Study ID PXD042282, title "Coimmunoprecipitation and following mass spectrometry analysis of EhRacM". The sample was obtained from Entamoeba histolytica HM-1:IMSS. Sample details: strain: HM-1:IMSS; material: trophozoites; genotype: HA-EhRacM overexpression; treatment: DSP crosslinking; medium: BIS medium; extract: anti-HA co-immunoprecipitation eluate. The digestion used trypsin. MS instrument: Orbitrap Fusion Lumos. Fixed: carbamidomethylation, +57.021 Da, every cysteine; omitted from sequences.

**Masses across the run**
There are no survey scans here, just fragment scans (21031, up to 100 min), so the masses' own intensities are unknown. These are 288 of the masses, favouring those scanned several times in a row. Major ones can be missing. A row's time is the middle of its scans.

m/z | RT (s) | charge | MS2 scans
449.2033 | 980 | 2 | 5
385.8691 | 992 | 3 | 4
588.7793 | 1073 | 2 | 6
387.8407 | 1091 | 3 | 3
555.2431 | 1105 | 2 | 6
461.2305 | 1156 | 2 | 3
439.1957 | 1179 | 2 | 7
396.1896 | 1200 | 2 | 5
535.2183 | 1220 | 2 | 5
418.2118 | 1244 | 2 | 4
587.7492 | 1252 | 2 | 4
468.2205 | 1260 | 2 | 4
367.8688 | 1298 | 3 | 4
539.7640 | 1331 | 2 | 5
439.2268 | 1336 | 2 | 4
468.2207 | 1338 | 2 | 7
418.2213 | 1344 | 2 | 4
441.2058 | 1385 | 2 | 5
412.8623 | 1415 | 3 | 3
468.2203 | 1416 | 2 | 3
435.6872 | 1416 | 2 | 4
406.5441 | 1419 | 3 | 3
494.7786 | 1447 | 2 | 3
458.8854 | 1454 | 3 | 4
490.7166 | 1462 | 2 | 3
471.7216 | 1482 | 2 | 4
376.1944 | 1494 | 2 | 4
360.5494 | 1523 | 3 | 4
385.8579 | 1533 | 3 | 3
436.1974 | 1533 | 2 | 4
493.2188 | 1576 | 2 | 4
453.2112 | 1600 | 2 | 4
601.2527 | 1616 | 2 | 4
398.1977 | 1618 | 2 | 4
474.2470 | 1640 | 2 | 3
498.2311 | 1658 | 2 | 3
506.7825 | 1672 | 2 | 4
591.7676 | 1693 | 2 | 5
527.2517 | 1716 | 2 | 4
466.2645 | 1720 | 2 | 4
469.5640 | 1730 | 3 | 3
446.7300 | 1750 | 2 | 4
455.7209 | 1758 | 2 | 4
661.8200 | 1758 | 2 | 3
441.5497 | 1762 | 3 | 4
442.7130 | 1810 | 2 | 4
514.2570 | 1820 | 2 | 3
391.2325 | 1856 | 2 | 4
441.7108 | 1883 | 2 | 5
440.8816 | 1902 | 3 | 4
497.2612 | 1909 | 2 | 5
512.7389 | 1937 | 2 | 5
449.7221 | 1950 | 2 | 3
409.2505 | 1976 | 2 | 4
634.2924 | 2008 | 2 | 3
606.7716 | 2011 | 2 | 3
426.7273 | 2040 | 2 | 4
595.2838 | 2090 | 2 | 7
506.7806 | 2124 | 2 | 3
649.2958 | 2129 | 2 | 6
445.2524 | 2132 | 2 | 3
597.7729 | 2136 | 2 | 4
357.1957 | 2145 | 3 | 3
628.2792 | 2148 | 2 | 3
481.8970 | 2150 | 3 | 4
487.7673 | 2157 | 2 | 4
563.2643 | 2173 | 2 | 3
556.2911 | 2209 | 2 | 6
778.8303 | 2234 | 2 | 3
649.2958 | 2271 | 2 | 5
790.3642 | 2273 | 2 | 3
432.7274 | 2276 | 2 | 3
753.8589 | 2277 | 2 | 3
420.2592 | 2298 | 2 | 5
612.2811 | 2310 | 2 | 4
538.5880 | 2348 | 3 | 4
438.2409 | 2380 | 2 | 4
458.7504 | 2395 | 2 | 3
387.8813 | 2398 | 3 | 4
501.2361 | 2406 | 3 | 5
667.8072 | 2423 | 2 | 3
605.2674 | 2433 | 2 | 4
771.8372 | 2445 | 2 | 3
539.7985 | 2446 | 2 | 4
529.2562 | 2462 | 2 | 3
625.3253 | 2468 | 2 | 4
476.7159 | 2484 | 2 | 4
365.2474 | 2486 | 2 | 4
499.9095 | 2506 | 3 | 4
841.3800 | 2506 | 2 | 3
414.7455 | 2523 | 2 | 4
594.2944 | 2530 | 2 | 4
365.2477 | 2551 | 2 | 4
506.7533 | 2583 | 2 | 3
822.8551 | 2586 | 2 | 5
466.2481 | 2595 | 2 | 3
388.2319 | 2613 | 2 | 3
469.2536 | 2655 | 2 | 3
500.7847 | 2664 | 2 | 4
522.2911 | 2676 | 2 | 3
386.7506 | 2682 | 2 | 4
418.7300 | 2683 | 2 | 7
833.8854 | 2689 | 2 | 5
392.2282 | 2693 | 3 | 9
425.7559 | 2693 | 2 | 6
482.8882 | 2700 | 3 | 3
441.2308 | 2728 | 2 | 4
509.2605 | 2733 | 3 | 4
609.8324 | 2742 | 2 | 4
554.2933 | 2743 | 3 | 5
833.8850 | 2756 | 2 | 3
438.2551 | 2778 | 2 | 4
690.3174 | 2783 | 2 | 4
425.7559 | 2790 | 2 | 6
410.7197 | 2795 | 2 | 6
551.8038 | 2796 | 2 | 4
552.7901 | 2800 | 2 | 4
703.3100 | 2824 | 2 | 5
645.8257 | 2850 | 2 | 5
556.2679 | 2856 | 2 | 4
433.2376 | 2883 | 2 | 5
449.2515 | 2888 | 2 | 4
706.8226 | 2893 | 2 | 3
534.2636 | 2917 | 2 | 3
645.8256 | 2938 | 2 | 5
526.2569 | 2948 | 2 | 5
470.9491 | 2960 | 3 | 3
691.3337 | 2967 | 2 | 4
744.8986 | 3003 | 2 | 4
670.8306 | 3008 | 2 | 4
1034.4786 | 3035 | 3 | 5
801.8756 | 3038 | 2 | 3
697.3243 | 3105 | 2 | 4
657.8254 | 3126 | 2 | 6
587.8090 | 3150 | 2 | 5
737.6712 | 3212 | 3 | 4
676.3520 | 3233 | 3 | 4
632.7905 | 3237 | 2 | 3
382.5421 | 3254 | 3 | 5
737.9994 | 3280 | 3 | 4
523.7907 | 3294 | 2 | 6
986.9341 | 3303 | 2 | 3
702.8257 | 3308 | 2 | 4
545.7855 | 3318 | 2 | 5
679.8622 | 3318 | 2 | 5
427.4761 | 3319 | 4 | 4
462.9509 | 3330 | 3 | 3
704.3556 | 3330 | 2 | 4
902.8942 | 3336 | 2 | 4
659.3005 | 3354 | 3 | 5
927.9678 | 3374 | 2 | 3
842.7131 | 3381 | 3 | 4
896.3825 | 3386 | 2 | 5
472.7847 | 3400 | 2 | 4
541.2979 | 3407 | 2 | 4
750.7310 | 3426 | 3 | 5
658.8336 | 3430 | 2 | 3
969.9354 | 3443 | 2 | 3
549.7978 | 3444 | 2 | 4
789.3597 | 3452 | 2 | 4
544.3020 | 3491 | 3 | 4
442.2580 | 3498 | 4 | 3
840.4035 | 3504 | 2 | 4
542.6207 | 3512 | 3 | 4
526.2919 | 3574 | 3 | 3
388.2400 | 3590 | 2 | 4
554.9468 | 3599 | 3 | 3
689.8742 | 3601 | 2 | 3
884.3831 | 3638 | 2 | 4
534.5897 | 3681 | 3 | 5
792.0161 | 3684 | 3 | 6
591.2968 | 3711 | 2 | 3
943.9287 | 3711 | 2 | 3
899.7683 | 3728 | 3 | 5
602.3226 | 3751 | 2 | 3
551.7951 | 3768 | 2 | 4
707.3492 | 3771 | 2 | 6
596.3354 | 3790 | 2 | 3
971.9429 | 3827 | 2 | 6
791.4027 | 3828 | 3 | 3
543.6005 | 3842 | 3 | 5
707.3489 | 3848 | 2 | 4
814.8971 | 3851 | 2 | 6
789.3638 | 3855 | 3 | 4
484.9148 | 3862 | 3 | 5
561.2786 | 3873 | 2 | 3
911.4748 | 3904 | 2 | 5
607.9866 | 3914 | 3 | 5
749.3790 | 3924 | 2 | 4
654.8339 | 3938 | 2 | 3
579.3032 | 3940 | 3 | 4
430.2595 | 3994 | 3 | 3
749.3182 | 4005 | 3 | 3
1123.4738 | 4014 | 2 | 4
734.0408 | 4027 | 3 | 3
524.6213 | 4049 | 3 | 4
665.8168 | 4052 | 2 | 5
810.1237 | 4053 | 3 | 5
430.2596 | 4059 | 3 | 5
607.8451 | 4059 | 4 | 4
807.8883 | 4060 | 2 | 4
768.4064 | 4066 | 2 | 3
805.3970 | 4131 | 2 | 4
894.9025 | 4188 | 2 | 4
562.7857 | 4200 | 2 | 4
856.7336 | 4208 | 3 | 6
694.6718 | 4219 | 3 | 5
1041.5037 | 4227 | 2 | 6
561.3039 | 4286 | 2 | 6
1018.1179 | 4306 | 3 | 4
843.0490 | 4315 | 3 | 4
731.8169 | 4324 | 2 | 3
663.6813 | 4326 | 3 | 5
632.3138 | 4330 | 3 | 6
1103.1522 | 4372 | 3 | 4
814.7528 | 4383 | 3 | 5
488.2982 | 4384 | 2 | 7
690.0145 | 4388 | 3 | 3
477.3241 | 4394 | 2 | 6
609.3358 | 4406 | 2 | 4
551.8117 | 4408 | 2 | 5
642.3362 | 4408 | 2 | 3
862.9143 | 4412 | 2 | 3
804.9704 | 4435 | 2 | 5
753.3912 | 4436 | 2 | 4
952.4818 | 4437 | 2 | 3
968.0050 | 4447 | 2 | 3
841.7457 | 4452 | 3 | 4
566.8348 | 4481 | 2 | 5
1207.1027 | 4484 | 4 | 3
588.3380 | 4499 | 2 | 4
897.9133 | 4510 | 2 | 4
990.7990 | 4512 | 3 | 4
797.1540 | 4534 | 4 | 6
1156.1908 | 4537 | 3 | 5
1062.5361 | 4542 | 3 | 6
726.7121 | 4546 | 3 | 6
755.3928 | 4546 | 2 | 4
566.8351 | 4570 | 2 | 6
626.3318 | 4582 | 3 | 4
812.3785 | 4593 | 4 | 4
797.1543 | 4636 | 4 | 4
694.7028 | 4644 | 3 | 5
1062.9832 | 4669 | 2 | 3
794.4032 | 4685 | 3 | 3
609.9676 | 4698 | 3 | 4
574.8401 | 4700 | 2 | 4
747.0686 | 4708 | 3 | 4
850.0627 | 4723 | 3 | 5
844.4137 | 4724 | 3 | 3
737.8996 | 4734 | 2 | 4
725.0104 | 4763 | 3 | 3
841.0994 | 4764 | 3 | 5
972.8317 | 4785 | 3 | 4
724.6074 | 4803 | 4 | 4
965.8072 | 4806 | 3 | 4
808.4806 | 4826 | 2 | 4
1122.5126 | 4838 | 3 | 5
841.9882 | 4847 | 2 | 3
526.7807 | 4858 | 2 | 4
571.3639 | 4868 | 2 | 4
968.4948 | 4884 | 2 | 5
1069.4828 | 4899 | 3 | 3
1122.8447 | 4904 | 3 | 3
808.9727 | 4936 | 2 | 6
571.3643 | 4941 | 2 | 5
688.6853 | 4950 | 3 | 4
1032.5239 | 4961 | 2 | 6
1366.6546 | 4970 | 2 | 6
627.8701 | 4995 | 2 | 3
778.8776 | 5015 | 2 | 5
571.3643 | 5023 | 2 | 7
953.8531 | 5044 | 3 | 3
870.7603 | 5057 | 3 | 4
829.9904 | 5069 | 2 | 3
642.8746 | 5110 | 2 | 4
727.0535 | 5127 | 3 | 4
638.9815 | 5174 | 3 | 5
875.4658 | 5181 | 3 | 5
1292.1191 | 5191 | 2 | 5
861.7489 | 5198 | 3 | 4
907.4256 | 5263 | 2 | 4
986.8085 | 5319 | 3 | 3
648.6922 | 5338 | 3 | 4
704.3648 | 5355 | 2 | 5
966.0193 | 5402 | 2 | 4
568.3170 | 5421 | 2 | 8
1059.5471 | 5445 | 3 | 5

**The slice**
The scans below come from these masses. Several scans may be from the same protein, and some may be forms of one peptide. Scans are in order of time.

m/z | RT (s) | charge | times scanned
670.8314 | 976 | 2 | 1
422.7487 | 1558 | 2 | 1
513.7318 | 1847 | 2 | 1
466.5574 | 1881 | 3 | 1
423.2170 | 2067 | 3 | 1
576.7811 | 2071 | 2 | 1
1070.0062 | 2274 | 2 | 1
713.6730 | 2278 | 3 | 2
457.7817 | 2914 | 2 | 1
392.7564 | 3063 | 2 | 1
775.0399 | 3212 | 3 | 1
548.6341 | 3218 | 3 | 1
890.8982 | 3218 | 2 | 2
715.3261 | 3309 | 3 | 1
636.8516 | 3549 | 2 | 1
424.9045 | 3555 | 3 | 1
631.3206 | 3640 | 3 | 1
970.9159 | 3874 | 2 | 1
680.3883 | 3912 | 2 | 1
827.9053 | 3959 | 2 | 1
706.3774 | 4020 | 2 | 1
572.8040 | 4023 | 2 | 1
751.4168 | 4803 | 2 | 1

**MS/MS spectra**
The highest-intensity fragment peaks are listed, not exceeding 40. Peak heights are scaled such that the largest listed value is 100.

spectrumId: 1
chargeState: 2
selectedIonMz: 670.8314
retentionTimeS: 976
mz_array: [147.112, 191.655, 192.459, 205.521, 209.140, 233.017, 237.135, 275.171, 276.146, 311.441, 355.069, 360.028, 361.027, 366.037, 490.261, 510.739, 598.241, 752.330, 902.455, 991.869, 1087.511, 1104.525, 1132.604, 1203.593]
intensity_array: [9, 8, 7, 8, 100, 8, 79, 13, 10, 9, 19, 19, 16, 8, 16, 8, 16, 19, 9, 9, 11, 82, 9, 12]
Top candidate: HVSDNAQVNTQK
ID confidence: almost certain
Lower-ranked matches: none close
From: Proteasome alpha subunit, putative (EHI_086080, C4M363)
Peak labels: 147.112: y1+ | 209.140: a2+ | 237.135: b2+ | 275.171: y2+ | 490.261: y4+ | 752.330: b7+ | 1104.525: y10+ | 1203.593: y11+

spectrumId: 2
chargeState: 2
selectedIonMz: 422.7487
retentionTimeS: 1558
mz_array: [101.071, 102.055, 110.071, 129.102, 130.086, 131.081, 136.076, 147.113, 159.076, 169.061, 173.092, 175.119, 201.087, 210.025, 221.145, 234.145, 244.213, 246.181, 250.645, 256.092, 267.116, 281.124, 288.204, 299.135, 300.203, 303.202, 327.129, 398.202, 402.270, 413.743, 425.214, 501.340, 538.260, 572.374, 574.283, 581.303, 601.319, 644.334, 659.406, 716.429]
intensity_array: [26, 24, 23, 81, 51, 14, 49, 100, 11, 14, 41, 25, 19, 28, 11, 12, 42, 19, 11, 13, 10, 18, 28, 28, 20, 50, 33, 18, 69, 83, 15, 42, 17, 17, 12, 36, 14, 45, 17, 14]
Top candidate: QGSAVVGVK
ID confidence: almost certain
Lower-ranked matches: none close
From: Proteasome alpha subunit, putative (EHI_086080, C4M363)
Peak labels: 101.071: a1+ | 129.102: y1-H2O+ | 130.086: y1-NH3+ | 131.081: SA-CO internal | 147.113: y1+ | 159.076: SA internal | 169.061: b2-NH3+ | 246.181: y2+ | 256.092: b3-NH3+ | 303.202: y3+ | 327.129: b4-NH3+ | 402.270: y4+ | 413.743: p-H2O++ | 425.214: b5-H2O+ | 501.340: y5+ | 572.374: y6+ | 581.303: b7-H2O+ | 659.406: y7+ | 716.429: y8+

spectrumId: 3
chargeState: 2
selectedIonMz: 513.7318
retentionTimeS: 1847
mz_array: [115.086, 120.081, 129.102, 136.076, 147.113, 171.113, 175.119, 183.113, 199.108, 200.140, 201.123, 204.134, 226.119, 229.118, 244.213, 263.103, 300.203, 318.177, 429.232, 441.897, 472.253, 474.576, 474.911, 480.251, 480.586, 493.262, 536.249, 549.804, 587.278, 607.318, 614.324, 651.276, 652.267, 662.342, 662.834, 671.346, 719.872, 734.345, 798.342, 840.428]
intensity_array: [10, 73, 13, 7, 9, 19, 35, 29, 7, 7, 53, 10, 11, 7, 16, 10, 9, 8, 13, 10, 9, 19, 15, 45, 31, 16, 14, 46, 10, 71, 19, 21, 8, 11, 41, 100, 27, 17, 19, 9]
Top candidate: EVFDAM(+15.99)NGK
ID confidence: almost certain
Lower-ranked matches: none close
From: 60S acidic ribosomal protein P2, putative (EHI_138770, C4M4I3)
Peak labels: 120.081: Imm-F | 129.102: y1-H2O+ | 147.113: y1+ | 201.123: a2+ | 204.134: y2+ | 229.118: b2+ | 318.177: y3+ | 472.253: y5-CH4SO+ | 536.249: y5+ | 587.278: y6-CH4SO+ | 651.276: y6+ | 734.345: y7-CH4SO+ | 798.342: y7+

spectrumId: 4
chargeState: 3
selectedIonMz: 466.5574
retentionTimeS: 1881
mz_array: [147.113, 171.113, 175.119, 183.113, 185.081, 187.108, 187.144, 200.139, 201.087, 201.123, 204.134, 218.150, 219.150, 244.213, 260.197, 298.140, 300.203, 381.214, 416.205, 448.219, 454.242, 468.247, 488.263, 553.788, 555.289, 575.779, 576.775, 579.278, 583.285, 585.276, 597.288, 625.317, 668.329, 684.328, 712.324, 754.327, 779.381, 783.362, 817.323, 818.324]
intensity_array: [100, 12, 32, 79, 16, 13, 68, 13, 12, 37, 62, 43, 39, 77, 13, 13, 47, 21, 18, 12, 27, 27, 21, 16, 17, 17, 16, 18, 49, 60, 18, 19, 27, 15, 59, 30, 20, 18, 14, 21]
Top candidate: EVSREEAESYAK
ID confidence: almost certain
Lower-ranked matches: none close
From: Rab family GTPase (EHI_128110, A0A8U0WQ17)
Peak labels: 147.113: y1+ | 187.108: VS internal | 200.139: y2-H2O+ | 201.087: EA internal | 201.123: a2+ | 218.150: y2+ | 298.140: b3-H2O+ | 381.214: y3+ | 454.242: b4-H2O+ | 468.247: y4+ | 579.278: y5-H2O+ | 583.285: b5-H2O+ | 585.276: y10++ | 597.288: y5+ | 668.329: y6+ | 712.324: b6-H2O+ | 783.362: b7-H2O+

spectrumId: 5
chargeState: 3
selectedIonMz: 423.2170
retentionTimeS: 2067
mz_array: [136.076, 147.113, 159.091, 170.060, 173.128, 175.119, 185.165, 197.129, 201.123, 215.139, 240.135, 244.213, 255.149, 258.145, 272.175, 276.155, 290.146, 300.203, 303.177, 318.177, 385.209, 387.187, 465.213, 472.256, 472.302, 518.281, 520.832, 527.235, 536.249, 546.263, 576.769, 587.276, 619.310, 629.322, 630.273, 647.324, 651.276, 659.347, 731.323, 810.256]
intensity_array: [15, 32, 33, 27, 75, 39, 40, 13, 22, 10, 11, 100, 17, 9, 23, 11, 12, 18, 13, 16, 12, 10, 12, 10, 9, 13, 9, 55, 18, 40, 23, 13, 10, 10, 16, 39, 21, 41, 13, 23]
Compared with scan 3, the neutral mass is about 241.18 Da heavier. Recurring here: that scan's y1+, y3+, y5+ and y6+.
Top candidate: IKEVFDAM(+15.99)NGK
ID confidence: highly likely
Lower-ranked matches: none close
From: 60S acidic ribosomal protein P2, putative (EHI_138770, C4M4I3)
Peak labels: 147.113: y1+ | 318.177: y3+ | 465.213: y4+ | 536.249: y5+ | 587.276: y6-CH4SO+ | 651.276: y6+

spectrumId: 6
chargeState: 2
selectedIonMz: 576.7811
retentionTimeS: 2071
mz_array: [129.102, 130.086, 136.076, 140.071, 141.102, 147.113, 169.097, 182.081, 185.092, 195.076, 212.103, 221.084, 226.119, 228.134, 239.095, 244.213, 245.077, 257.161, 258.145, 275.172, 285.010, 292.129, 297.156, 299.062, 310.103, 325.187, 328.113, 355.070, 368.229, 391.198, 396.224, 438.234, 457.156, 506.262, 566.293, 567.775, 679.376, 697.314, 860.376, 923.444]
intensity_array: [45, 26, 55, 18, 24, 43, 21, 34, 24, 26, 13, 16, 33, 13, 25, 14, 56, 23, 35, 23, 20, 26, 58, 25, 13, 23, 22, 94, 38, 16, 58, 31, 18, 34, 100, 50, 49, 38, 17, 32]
Top candidate: QTDELGAYQK
ID confidence: almost certain
Lower-ranked matches: none close
From: Proteasome alpha subunit, putative (EHI_086080, C4M363)
Peak labels: 129.102: y1-H2O+ | 130.086: y1-NH3+ | 136.076: Imm-Y | 147.113: y1+ | 212.103: b2-H2O+ | 245.077: DE internal | 257.161: y2-H2O+ | 258.145: y2-NH3+ | 275.172: y2+ | 292.129: YQ internal | 328.113: b3-NH3+ | 438.234: y3+ | 457.156: b4-NH3+ | 566.293: y5+ | 567.775: p-H2O++ | 679.376: y6+ | 697.314: b7-H2O+ | 860.376: b8-H2O+ | 923.444: y8+

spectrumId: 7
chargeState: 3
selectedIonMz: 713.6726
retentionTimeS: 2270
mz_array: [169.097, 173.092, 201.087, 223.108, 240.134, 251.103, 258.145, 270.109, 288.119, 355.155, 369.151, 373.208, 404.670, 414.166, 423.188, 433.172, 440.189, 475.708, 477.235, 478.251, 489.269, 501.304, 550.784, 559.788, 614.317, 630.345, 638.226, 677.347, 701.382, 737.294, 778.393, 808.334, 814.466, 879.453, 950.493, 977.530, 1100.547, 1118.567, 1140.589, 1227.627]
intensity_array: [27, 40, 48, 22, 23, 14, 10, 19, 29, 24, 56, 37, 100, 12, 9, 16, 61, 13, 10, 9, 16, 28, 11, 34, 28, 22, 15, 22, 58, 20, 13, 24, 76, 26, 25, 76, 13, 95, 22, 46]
Top candidate: QM(+15.99)GSM(+15.99)AVAAAAPAATTAQTETK
ID confidence: highly likely
Lower-ranked matches: none close
From: 60S acidic ribosomal protein P2, putative (EHI_138770, C4M4I3)
Peak labels: 240.134: AAP internal | 478.251: y4+ | 550.784: y11-H2O++ | 559.788: y11++ | 638.226: b6+ | 677.347: y6+ | 737.294: b7+ | 778.393: y7+ | 808.334: b8+ | 879.453: y8+ | 1100.547: y11-H2O+ | 1118.567: y11+

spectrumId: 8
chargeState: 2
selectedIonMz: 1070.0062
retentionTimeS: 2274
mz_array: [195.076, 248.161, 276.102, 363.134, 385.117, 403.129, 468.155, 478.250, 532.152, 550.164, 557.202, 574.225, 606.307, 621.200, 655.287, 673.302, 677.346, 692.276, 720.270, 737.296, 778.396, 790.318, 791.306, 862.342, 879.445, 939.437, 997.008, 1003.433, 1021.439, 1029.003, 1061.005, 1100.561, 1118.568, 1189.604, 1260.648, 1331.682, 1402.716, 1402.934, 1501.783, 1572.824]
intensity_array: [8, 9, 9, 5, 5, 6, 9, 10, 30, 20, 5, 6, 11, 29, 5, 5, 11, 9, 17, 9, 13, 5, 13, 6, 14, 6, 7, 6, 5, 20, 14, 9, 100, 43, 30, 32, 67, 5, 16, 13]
Same neutral mass as scan 7, at another charge and at about the same time. Shared peaks include scan 7's b7+, y4+, y6+, y7+, y8+ and y11+.
Top candidate: QM(+15.99)GSM(+15.99)AVAAAAPAATTAQTETK
ID confidence: almost certain
Lower-ranked matches: none close
From: 60S acidic ribosomal protein P2, putative (EHI_138770, C4M4I3)
Peak labels: 248.161: y2+ | 276.102: b2+ | 363.134: GSM(+15.99)A internal | 403.129: b4-NH3+ | 478.250: y4+ | 550.164: b5-NH3+ | 574.225: b6-CH4SO+ | 606.307: y5+ | 621.200: b6-NH3+ | 673.302: b7-CH4SO+ | 677.346: y6+ | 720.270: b7-NH3+ | 737.296: b7+ | 778.396: y7+ | 790.318: b8-H2O+ | 791.306: b8-NH3+ | 862.342: b9-NH3+ | 879.445: y8+ | 1003.433: b11-H2O+ | 1021.439: b11+ | 1061.005: p-H2O++ | 1100.561: y11-H2O+ | 1118.568: y11+ | 1189.604: y12+ | 1260.648: y13+ | 1331.682: y14+ | 1402.716: y15+ | 1501.783: y16+ | 1572.824: y17+

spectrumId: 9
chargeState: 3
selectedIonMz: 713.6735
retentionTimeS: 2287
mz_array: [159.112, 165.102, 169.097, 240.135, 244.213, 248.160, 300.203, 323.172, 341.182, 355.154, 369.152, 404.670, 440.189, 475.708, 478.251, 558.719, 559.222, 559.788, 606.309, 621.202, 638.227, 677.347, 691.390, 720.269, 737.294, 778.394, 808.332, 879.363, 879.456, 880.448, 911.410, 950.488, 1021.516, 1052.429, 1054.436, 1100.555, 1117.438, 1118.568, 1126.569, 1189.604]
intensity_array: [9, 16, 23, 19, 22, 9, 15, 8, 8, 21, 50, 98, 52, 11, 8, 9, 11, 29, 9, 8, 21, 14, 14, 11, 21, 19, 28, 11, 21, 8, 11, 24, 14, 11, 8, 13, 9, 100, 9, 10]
The same neutral mass as scan 8, in a different charge state and at about the same time. Recurring here: that scan's b7+, y2+, y4+, y5+, y6+, y7+, y11+ and y12+.
Top candidate: QM(+15.99)GSM(+15.99)AVAAAAPAATTAQTETK
ID confidence: almost certain
Lower-ranked matches: none close
From: 60S acidic ribosomal protein P2, putative (EHI_138770, C4M4I3)
Peak labels: 169.097: AP internal | 240.135: AAP internal | 248.160: y2+ | 341.182: PAAT internal | 478.251: y4+ | 559.788: y11++ | 606.309: y5+ | 621.202: b6-NH3+ | 638.227: b6+ | 677.347: y6+ | 720.269: b7-NH3+ | 737.294: b7+ | 778.394: y7+ | 808.332: b8+ | 879.363: b9+ | 1021.516: y10+ | 1100.555: y11-H2O+ | 1118.568: y11+ | 1189.604: y12+

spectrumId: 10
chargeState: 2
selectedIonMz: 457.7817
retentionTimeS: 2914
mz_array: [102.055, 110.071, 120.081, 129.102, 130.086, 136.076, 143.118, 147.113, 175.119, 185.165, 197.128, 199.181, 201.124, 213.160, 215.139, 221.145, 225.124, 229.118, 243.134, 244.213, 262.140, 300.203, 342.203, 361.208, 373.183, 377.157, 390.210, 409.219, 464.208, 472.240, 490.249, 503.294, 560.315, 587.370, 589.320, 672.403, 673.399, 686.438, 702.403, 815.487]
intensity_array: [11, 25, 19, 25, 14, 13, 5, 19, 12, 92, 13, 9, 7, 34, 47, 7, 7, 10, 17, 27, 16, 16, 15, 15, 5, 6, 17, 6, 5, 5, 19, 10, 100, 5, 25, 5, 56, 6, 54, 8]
Top candidate: VIIVEVDK
ID confidence: almost certain
Lower-ranked matches: none close
From: Uncharacterized protein (EHI_107930, B1N4G5)
Peak labels: 102.055: Imm-E | 129.102: y1-H2O+ | 130.086: y1-NH3+ | 147.113: y1+ | 185.165: a2+ | 213.160: b2+ | 262.140: y2+ | 342.203: IVE internal | 361.208: y3+ | 472.240: y4-H2O+ | 490.249: y4+ | 589.320: y5+ | 702.403: y6+ | 815.487: y7+
Probably mixed in: ELIGINTR, 2+, precursor 458.27. Ions: 175.119: y1+ | 243.134: b2+ | 390.210: y3+ | 503.294: y4+ | 560.315: y5+ | 673.399: y6+

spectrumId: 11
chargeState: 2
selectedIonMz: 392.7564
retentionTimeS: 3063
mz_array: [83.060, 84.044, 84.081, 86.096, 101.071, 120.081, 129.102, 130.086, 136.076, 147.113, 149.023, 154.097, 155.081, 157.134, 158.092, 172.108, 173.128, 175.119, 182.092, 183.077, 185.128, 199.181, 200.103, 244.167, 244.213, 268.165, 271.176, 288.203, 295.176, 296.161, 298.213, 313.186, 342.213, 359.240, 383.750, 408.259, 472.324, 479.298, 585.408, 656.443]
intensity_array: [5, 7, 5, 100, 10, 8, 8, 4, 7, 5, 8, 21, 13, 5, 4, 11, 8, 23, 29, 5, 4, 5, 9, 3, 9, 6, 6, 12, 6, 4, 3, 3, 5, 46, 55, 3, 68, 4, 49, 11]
Top candidate: QAILALR
ID confidence: almost certain
Lower-ranked matches: none close
From: Proteasome alpha subunit, putative (EHI_086080, C4M363)
Peak labels: 84.044: Imm-Q-NH3 | 86.096: Imm-L/I | 101.071: a1+ | 157.134: AI-CO internal | 158.092: y1-NH3+ | 172.108: a2+ | 175.119: y1+ | 182.092: b2-H2O+ | 183.077: b2-NH3+ | 185.128: AI internal | 200.103: b2+ | 271.176: y2-NH3+ | 288.203: y2+ | 295.176: b3-H2O+ | 296.161: b3-NH3+ | 298.213: AIL internal | 313.186: b3+ | 342.213: y3-NH3+ | 359.240: y3+ | 383.750: p-H2O++ | 408.259: b4-H2O+ | 472.324: y4+ | 479.298: b5-H2O+ | 585.408: y5+ | 656.443: y6+

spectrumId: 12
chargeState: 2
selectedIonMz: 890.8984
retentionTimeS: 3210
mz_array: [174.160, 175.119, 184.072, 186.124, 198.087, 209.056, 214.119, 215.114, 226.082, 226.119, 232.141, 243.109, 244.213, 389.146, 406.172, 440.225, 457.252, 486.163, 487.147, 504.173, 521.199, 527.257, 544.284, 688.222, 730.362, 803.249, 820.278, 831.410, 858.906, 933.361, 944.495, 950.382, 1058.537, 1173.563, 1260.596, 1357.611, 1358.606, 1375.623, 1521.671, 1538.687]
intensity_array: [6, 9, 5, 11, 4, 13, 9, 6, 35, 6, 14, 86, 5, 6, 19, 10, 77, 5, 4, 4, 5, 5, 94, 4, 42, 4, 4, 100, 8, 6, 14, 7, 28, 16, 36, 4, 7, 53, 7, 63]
Top candidate: NQYDSDNITWSPQGR
ID confidence: almost certain
Lower-ranked matches: none close
From: Proteasome alpha subunit, putative (EHI_086080, C4M363)
Peak labels: 175.119: y1+ | 215.114: a2+ | 226.082: b2-NH3+ | 226.119: PQ internal | 232.141: y2+ | 243.109: b2+ | 389.146: b3-NH3+ | 406.172: b3+ | 440.225: y4-NH3+ | 457.252: y4+ | 504.173: b4-NH3+ | 521.199: b4+ | 527.257: y5-NH3+ | 544.284: y5+ | 730.362: y6+ | 820.278: b7-NH3+ | 831.410: y7+ | 933.361: b8-NH3+ | 944.495: y8+ | 950.382: b8+ | 1058.537: y9+ | 1173.563: y10+ | 1260.596: y11+ | 1357.611: y12-H2O+ | 1358.606: y12-NH3+ | 1375.623: y12+ | 1521.671: y13-NH3+ | 1538.687: y13+

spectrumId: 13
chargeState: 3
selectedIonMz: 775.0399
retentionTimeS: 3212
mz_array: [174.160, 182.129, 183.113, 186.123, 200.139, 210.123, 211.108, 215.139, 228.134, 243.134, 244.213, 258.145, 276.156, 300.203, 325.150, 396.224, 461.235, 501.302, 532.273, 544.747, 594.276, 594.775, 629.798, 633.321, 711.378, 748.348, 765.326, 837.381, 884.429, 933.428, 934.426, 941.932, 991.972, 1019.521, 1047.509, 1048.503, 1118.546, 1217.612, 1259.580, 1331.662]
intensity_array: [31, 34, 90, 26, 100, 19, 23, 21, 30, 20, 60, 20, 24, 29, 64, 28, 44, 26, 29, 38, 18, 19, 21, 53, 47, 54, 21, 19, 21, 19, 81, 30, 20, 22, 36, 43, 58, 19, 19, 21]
Top candidate: QVNVDGQNHNVALWDTAGQEK
ID confidence: almost certain
Lower-ranked matches: none close
From: Rab family GTPase (EHI_128110, A0A8U0WQ17)
Peak labels: 200.139: a2+ | 210.123: b2-H2O+ | 211.108: b2-NH3+ | 228.134: b2+ | 258.145: y2-H2O+ | 276.156: y2+ | 325.150: b3-NH3+ | 461.235: y4+ | 532.273: y5+ | 544.747: b10-H2O++ | 594.276: b11-H2O++ | 594.775: b11-NH3++ | 629.798: b12-H2O++ | 633.321: y6+ | 748.348: y7+ | 837.381: b8-H2O+ | 884.429: y16++ | 933.428: y17-NH3++ | 934.426: y8+ | 941.932: y17++ | 1047.509: y9+ | 1048.503: y19++ | 1118.546: y10+ | 1217.612: y11+ | 1259.580: b12-NH3+ | 1331.662: y12+

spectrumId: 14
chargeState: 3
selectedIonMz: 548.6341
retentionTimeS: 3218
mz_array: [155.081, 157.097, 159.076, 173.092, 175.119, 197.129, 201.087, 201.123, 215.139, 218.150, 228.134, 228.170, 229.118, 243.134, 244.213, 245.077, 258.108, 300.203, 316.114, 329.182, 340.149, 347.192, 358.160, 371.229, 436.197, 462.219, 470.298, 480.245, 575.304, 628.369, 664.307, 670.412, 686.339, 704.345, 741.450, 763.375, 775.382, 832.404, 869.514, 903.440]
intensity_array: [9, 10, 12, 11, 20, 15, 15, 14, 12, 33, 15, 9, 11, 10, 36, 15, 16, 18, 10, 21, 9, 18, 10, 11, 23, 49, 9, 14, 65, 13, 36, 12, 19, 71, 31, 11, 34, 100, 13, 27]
Top candidate: VKEILSAAGAEIDEAK
ID confidence: almost certain
Lower-ranked matches: none close
From: 60S acidic ribosomal protein P2, putative (EHI_138770, C4M4I3)
Peak labels: 159.076: SA internal | 173.092: AE-CO internal | 201.087: AE internal | 201.123: y2-NH3+ | 215.139: EI-CO internal | 218.150: y2+ | 228.170: b2+ | 229.118: ID internal | 243.134: EI internal | 245.077: DE internal | 258.108: GAE internal | 316.114: DEA internal | 329.182: y3-H2O+ | 340.149: EID-H2O internal | 347.192: y3+ | 358.160: EID internal | 371.229: b7++ | 462.219: y4+ | 470.298: b4+ | 575.304: y5+ | 670.412: b6+ | 686.339: y6-H2O+ | 704.345: y6+ | 741.450: b7+ | 775.382: y7+ | 832.404: y8+ | 869.514: b9+ | 903.440: y9+

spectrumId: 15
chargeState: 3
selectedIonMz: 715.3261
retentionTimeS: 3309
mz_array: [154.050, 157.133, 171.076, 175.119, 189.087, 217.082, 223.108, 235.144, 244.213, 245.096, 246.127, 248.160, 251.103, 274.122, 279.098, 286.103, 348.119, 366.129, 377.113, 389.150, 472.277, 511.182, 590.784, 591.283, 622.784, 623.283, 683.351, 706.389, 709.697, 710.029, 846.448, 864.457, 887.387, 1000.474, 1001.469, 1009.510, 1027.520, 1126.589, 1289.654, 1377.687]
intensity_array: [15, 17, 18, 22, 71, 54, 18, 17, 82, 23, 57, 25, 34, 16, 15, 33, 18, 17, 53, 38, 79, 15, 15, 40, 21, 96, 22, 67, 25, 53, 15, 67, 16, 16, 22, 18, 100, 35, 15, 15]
Top candidate: SECIDYSYVYGTPHPVEK
ID confidence: highly likely
Lower-ranked matches: none close
From: Proteasome alpha subunit, putative (EHI_086080, C4M363)
Peak labels: 189.087: a2+ | 217.082: b2+ | 223.108: YS-CO internal | 246.127: CI-CO internal | 251.103: YS internal | 274.122: CI internal | 279.098: DY internal | 348.119: DYS-H2O internal | 366.129: DYS internal | 377.113: b3+ | 389.150: CID internal | 472.277: y4+ | 706.389: y6+ | 846.448: y8-H2O+ | 864.457: y8+ | 1009.510: y9-H2O+ | 1027.520: y9+ | 1126.589: y10+ | 1289.654: y11+

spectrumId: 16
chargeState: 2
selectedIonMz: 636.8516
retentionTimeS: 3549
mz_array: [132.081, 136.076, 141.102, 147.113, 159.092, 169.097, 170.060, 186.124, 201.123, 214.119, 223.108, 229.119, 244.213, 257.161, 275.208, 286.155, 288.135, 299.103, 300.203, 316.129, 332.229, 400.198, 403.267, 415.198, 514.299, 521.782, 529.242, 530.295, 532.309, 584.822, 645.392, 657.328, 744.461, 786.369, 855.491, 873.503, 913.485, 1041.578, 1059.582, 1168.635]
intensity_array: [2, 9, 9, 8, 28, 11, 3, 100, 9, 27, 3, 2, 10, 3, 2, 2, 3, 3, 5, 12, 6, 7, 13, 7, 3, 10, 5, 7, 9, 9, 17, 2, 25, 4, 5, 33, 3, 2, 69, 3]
Top candidate: NVWEVIEAGKK
ID confidence: almost certain
Lower-ranked matches: none close
From: 60S acidic ribosomal protein P2, putative (EHI_138770, C4M4I3)
Peak labels: 147.113: y1+ | 159.092: Imm-W | 186.124: a2+ | 201.123: EV-CO internal | 214.119: b2+ | 229.119: EV internal | 257.161: AGK internal | 275.208: y2+ | 286.155: VW internal | 288.135: WE-CO internal | 316.129: WE internal | 332.229: y3+ | 400.198: b3+ | 403.267: y4+ | 415.198: VWE internal | 514.299: y5-H2O+ | 521.782: y9-NH3++ | 529.242: b4+ | 530.295: y9++ | 532.309: y5+ | 645.392: y6+ | 744.461: y7+ | 855.491: y8-H2O+ | 873.503: y8+ | 1041.578: y9-H2O+ | 1059.582: y9+

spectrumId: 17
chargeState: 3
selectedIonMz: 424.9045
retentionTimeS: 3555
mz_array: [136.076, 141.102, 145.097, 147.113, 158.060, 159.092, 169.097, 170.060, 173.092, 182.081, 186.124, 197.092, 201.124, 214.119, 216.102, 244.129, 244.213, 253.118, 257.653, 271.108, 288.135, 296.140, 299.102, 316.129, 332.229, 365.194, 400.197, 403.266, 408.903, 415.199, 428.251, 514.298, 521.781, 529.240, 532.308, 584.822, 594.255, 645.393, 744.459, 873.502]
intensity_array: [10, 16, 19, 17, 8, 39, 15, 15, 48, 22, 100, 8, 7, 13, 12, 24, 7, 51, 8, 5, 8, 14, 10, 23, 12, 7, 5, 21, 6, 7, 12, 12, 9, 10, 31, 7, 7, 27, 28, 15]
The same neutral mass as scan 16, at another charge and at about the same time. The peaks in common include scan 16's b4+, y1+, y3+, y4+, y5+, y6+, y7+ and y8+.
Top candidate: NVWEVIEAGKK
ID confidence: almost certain
Lower-ranked matches: none close
From: 60S acidic ribosomal protein P2, putative (EHI_138770, C4M4I3)
Peak labels: 147.113: y1+ | 159.092: Imm-W | 186.124: a2+ | 197.092: b2-NH3+ | 214.119: b2+ | 257.653: y5-H2O++ | 288.135: WE-CO internal | 316.129: WE internal | 332.229: y3+ | 400.197: b3+ | 403.266: y4+ | 415.199: VWE internal | 428.251: y8-H2O++ | 514.298: y5-H2O+ | 521.781: y9-NH3++ | 529.240: b4+ | 532.308: y5+ | 645.393: y6+ | 744.459: y7+ | 873.502: y8+

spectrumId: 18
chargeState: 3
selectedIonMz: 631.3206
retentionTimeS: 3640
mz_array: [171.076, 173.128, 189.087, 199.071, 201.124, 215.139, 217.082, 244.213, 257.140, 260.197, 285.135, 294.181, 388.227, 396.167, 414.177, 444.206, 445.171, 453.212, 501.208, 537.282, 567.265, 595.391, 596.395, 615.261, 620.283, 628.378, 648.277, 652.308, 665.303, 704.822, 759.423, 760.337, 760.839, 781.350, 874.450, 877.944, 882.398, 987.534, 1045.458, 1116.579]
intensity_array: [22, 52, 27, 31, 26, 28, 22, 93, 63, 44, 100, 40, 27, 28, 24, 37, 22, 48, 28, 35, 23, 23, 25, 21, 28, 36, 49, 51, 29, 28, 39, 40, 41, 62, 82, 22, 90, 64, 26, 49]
Top candidate: HFESFKELDEEQLIK
ID confidence: almost certain
Lower-ranked matches: none close
From: Proteasome alpha subunit, putative (EHI_086080, C4M363)
Peak labels: 189.087: ES-CO internal | 199.071: ES-H2O internal | 217.082: ES internal | 257.140: a2+ | 260.197: y2+ | 285.135: b2+ | 396.167: b3-H2O+ | 414.177: b3+ | 444.206: b7-H2O++ | 453.212: b7++ | 501.208: b4+ | 567.265: b9++ | 620.283: a5+ | 648.277: b5+ | 759.423: y6+ | 760.337: b12++ | 760.839: b12++ iso1 | 874.450: y7+ | 877.944: y14++ | 987.534: y8+ | 1116.579: y9+

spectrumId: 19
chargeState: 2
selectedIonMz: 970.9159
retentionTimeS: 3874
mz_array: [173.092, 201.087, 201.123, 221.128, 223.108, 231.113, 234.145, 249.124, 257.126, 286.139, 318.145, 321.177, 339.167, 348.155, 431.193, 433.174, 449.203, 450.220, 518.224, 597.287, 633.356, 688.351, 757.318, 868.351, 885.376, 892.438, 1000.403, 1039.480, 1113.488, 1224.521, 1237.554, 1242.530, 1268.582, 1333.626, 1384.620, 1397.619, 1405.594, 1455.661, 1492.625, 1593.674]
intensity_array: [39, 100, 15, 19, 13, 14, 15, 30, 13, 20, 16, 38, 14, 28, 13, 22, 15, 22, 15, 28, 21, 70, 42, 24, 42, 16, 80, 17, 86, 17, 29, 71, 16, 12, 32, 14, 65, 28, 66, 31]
Top candidate: AEFTSYELDQCFESSK
ID confidence: almost certain
Lower-ranked matches: none close
From: Uncharacterized protein (EHI_107930, B1N4G5)
Peak labels: 173.092: a2+ | 201.087: b2+ | 221.128: FT-CO internal | 231.113: FT-H2O internal | 234.145: y2+ | 249.124: FT internal | 321.177: y3+ | 348.155: b3+ | 431.193: b4-H2O+ | 449.203: b4+ | 450.220: y4+ | 518.224: b5-H2O+ | 597.287: y5+ | 757.318: y6+ | 868.351: y7-NH3+ | 885.376: y7+ | 1000.403: y8+ | 1113.488: y9+ | 1224.521: y10-H2O+ | 1242.530: y10+ | 1405.594: y11+ | 1492.625: y12+ | 1593.674: y13+

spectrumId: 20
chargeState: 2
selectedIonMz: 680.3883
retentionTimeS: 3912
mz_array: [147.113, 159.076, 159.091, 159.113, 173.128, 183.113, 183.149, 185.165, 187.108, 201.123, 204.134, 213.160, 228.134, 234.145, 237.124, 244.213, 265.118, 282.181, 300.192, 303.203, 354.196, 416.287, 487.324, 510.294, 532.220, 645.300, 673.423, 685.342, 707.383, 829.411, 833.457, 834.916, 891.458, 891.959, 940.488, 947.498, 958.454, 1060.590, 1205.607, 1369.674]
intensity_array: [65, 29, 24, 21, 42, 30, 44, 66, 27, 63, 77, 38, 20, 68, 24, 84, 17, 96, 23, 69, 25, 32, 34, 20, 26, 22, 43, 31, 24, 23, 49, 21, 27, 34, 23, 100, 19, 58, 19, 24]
Top candidate: LSVLNCSVAIVGK
ID confidence: almost certain
Lower-ranked matches: none close
From: Proteasome alpha subunit, putative (EHI_086080, C4M363)
Peak labels: 147.113: y1+ | 173.128: a2+ | 183.113: b2-H2O+ | 185.165: VL-CO internal | 187.108: y2-NH3+ | 201.123: b2+ | 204.134: y2+ | 213.160: VL internal | 228.134: LN internal | 282.181: b3-H2O+ | 300.192: b3+ | 303.203: y3+ | 416.287: y4+ | 487.324: y5+ | 510.294: b5-NH3+ | 673.423: y7+ | 833.457: y8+ | 947.498: y9+ | 1060.590: y10+

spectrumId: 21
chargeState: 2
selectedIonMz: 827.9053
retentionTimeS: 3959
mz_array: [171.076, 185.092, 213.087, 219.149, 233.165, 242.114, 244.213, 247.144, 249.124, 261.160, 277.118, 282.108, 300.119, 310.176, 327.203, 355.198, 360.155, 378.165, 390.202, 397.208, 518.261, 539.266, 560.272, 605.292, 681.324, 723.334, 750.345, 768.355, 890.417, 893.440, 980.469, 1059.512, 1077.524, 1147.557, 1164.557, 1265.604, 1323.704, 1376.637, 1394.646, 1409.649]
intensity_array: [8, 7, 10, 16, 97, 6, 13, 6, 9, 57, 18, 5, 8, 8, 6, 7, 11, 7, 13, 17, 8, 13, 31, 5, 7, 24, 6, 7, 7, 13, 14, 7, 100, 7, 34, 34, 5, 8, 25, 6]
Top candidate: LFETSPSGLYYSYK
ID confidence: almost certain
Lower-ranked matches: none close
From: Proteasome alpha subunit, putative (EHI_086080, C4M363)
Peak labels: 185.092: SP internal | 233.165: a2+ | 242.114: PSG internal | 249.124: FE-CO internal | 261.160: b2+ | 277.118: FE internal | 310.176: y2+ | 355.198: PSGL internal | 360.155: FET-H2O internal | 378.165: FET internal | 390.202: b3+ | 397.208: y3+ | 518.261: PSGLY internal | 539.266: y9++ | 560.272: y4+ | 681.324: PSGLYY internal | 723.334: y5+ | 893.440: y7+ | 980.469: y8+ | 1059.512: y9-H2O+ | 1077.524: y9+ | 1164.557: y10+ | 1265.604: y11+ | 1376.637: y12-H2O+ | 1394.646: y12+

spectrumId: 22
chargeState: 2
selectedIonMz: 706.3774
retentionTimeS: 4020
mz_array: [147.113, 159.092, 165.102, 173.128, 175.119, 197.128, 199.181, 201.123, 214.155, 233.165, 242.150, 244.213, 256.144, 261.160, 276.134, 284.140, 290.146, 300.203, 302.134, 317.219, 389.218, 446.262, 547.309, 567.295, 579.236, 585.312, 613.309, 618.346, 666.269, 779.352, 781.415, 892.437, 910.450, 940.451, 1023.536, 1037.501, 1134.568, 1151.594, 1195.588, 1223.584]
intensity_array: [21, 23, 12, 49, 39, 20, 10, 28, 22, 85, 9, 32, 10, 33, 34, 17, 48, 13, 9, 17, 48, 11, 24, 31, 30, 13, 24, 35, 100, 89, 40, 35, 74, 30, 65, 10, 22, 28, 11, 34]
Top candidate: LFQIEYATEAVK
ID confidence: almost certain
Lower-ranked matches: none close
From: Proteasome alpha subunit, putative (EHI_086080, C4M363)
Peak labels: 147.113: y1+ | 214.155: QI-CO internal | 233.165: a2+ | 242.150: QI internal | 261.160: b2+ | 276.134: FQ internal | 302.134: ATE internal | 317.219: y3+ | 389.218: b3+ | 446.262: y4+ | 547.309: y5+ | 567.295: y10-H2O++ | 618.346: y6+ | 781.415: y7+ | 892.437: y8-H2O+ | 910.450: y8+ | 1023.536: y9+ | 1134.568: y10-NH3+ | 1151.594: y10+
Probably mixed in: TVQFHPTEPWIISSSDDR, 3+, precursor 705.68. Ions: 175.119: y1+ | 201.123: b2+ | 290.146: y2+ | 579.236: y5+ | 613.309: b5+ | 666.269: y6+ | 779.352: y7+ | 940.451: b8+ | 1037.501: b9+ | 1223.584: b10+

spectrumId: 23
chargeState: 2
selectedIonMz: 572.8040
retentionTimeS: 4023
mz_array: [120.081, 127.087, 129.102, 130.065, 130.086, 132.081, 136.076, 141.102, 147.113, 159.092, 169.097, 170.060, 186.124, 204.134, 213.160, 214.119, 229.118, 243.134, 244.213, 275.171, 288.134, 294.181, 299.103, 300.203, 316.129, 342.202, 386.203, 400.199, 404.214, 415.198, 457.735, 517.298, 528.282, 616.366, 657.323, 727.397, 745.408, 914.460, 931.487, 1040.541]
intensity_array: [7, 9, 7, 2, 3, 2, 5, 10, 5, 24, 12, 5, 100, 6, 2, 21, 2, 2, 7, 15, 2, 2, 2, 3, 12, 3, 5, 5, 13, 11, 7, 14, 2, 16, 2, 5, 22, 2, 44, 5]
Relative to scan 16, the neutral mass is about 128.10 Da lighter. The peaks in common include that scan's b2+, b3+ and y1+. Moved by the same mass: scan 16's y3+ to 204.134 (y2+ here), y4+ to 275.171 (y3+ here), y5+ to 404.214 (y4+ here), y6+ to 517.298 (y5+ here), y7+ to 616.366 (y6+ here).
Top candidate: NVWEVIEAGK
ID confidence: almost certain
Lower-ranked matches: none close
From: 60S acidic ribosomal protein P2, putative (EHI_138770, C4M4I3)
Peak labels: 129.102: y1-H2O+ | 130.086: y1-NH3+ | 147.113: y1+ | 159.092: Imm-W | 186.124: a2+ | 204.134: y2+ | 213.160: VI internal | 214.119: b2+ | 229.118: EV internal | 243.134: IE internal | 275.171: y3+ | 288.134: WE-CO internal | 316.129: WE internal | 342.202: EVI internal | 386.203: y4-H2O+ | 400.199: b3+ | 404.214: y4+ | 415.198: VWE internal | 457.735: y8-NH3++ | 517.298: y5+ | 528.282: WEVI internal | 616.366: y6+ | 727.397: y7-H2O+ | 745.408: y7+ | 914.460: y8-NH3+ | 931.487: y8+

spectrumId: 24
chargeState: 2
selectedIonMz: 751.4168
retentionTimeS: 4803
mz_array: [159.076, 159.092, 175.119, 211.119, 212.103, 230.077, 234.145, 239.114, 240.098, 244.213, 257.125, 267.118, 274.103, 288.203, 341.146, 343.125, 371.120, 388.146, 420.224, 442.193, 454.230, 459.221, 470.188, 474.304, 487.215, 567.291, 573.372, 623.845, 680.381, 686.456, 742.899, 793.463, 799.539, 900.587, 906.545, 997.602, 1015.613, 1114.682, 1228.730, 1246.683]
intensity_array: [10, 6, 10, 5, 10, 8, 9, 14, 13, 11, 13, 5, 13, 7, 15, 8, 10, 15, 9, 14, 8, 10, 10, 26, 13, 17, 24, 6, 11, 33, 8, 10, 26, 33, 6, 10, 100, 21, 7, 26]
Top candidate: TGDNVDTLLVSVIR
ID confidence: almost certain
Lower-ranked matches: none close
From: Rab family GTPase (EHI_128110, A0A8U0WQ17)
Peak labels: 159.076: b2+ | 175.119: y1+ | 230.077: DN internal | 274.103: b3+ | 288.203: y2+ | 371.120: b4-NH3+ | 388.146: b4+ | 459.221: a5+ | 470.188: b5-NH3+ | 474.304: y4+ | 487.215: b5+ | 573.372: y5+ | 686.456: y6+ | 742.899: p-NH3++ | 799.539: y7+ | 900.587: y8+ | 997.602: y9-H2O+ | 1015.613: y9+ | 1114.682: y10+ | 1228.730: y11+

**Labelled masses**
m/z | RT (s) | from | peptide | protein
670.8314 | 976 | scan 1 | HVSDNAQVNTQK | Proteasome alpha subunit, putative (C4M363)
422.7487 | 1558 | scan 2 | QGSAVVGVK | Proteasome alpha subunit, putative (C4M363)
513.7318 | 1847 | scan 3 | EVFDAM(+15.99)NGK | 60S acidic ribosomal protein P2, putative (C4M4I3)
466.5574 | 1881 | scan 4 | EVSREEAESYAK | Rab family GTPase (A0A8U0WQ17)
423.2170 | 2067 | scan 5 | IKEVFDAM(+15.99)NGK | 60S acidic ribosomal protein P2, putative (C4M4I3)
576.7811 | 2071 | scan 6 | QTDELGAYQK | Proteasome alpha subunit, putative (C4M363)
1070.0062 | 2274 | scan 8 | QM(+15.99)GSM(+15.99)AVAAAAPAATTAQTETK | 60S acidic ribosomal protein P2, putative (C4M4I3)
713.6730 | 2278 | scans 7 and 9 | QM(+15.99)GSM(+15.99)AVAAAAPAATTAQTETK | 60S acidic ribosomal protein P2, putative (C4M4I3)
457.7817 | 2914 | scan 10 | VIIVEVDK | Uncharacterized protein (B1N4G5)
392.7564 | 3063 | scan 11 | QAILALR | Proteasome alpha subunit, putative (C4M363)
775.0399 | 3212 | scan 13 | QVNVDGQNHNVALWDTAGQEK | Rab family GTPase (A0A8U0WQ17)
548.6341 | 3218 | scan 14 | VKEILSAAGAEIDEAK | 60S acidic ribosomal protein P2, putative (C4M4I3)
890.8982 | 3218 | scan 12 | NQYDSDNITWSPQGR | Proteasome alpha subunit, putative (C4M363)
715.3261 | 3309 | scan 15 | SECIDYSYVYGTPHPVEK | Proteasome alpha subunit, putative (C4M363)
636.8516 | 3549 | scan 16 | NVWEVIEAGKK | 60S acidic ribosomal protein P2, putative (C4M4I3)
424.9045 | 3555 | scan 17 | NVWEVIEAGKK | 60S acidic ribosomal protein P2, putative (C4M4I3)
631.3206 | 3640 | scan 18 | HFESFKELDEEQLIK | Proteasome alpha subunit, putative (C4M363)
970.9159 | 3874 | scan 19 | AEFTSYELDQCFESSK | Uncharacterized protein (B1N4G5)
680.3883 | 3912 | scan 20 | LSVLNCSVAIVGK | Proteasome alpha subunit, putative (C4M363)
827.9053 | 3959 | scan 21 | LFETSPSGLYYSYK | Proteasome alpha subunit, putative (C4M363)
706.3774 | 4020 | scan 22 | LFQIEYATEAVK | Proteasome alpha subunit, putative (C4M363)
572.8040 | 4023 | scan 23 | NVWEVIEAGK | 60S acidic ribosomal protein P2, putative (C4M4I3)
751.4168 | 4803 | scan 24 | TGDNVDTLLVSVIR | Rab family GTPase (A0A8U0WQ17)

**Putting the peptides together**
- Scans 1, 2, 6, 11, 12, 15, 18, 20, 21 and 22: 10 peptides of Proteasome alpha subunit, putative (EHI_086080, C4M363). These scans cover residues 4-39, 52-61, 90-107, 111-122, 143-156, 174-195 and 205-217 of its 249 residues.
- Scans 3, 5, 7, 8, 9, 14, 16, 17 and 23: 6 peptides of 60S acidic ribosomal protein P2, putative (EHI_138770, C4M4I3). These scans cover residues 22-81 of its 105 residues.
- Scans 4, 13 and 24: 3 peptides of Rab family GTPase (EHI_128110, A0A8U0WQ17). These scans cover residues 51-71, 134-145 and 158-171 of its 238 residues.
- Scans 10 and 19: 2 peptides of Uncharacterized protein (EHI_107930, B1N4G5). These scans cover residues 29-44 and 154-161 of its 194 residues.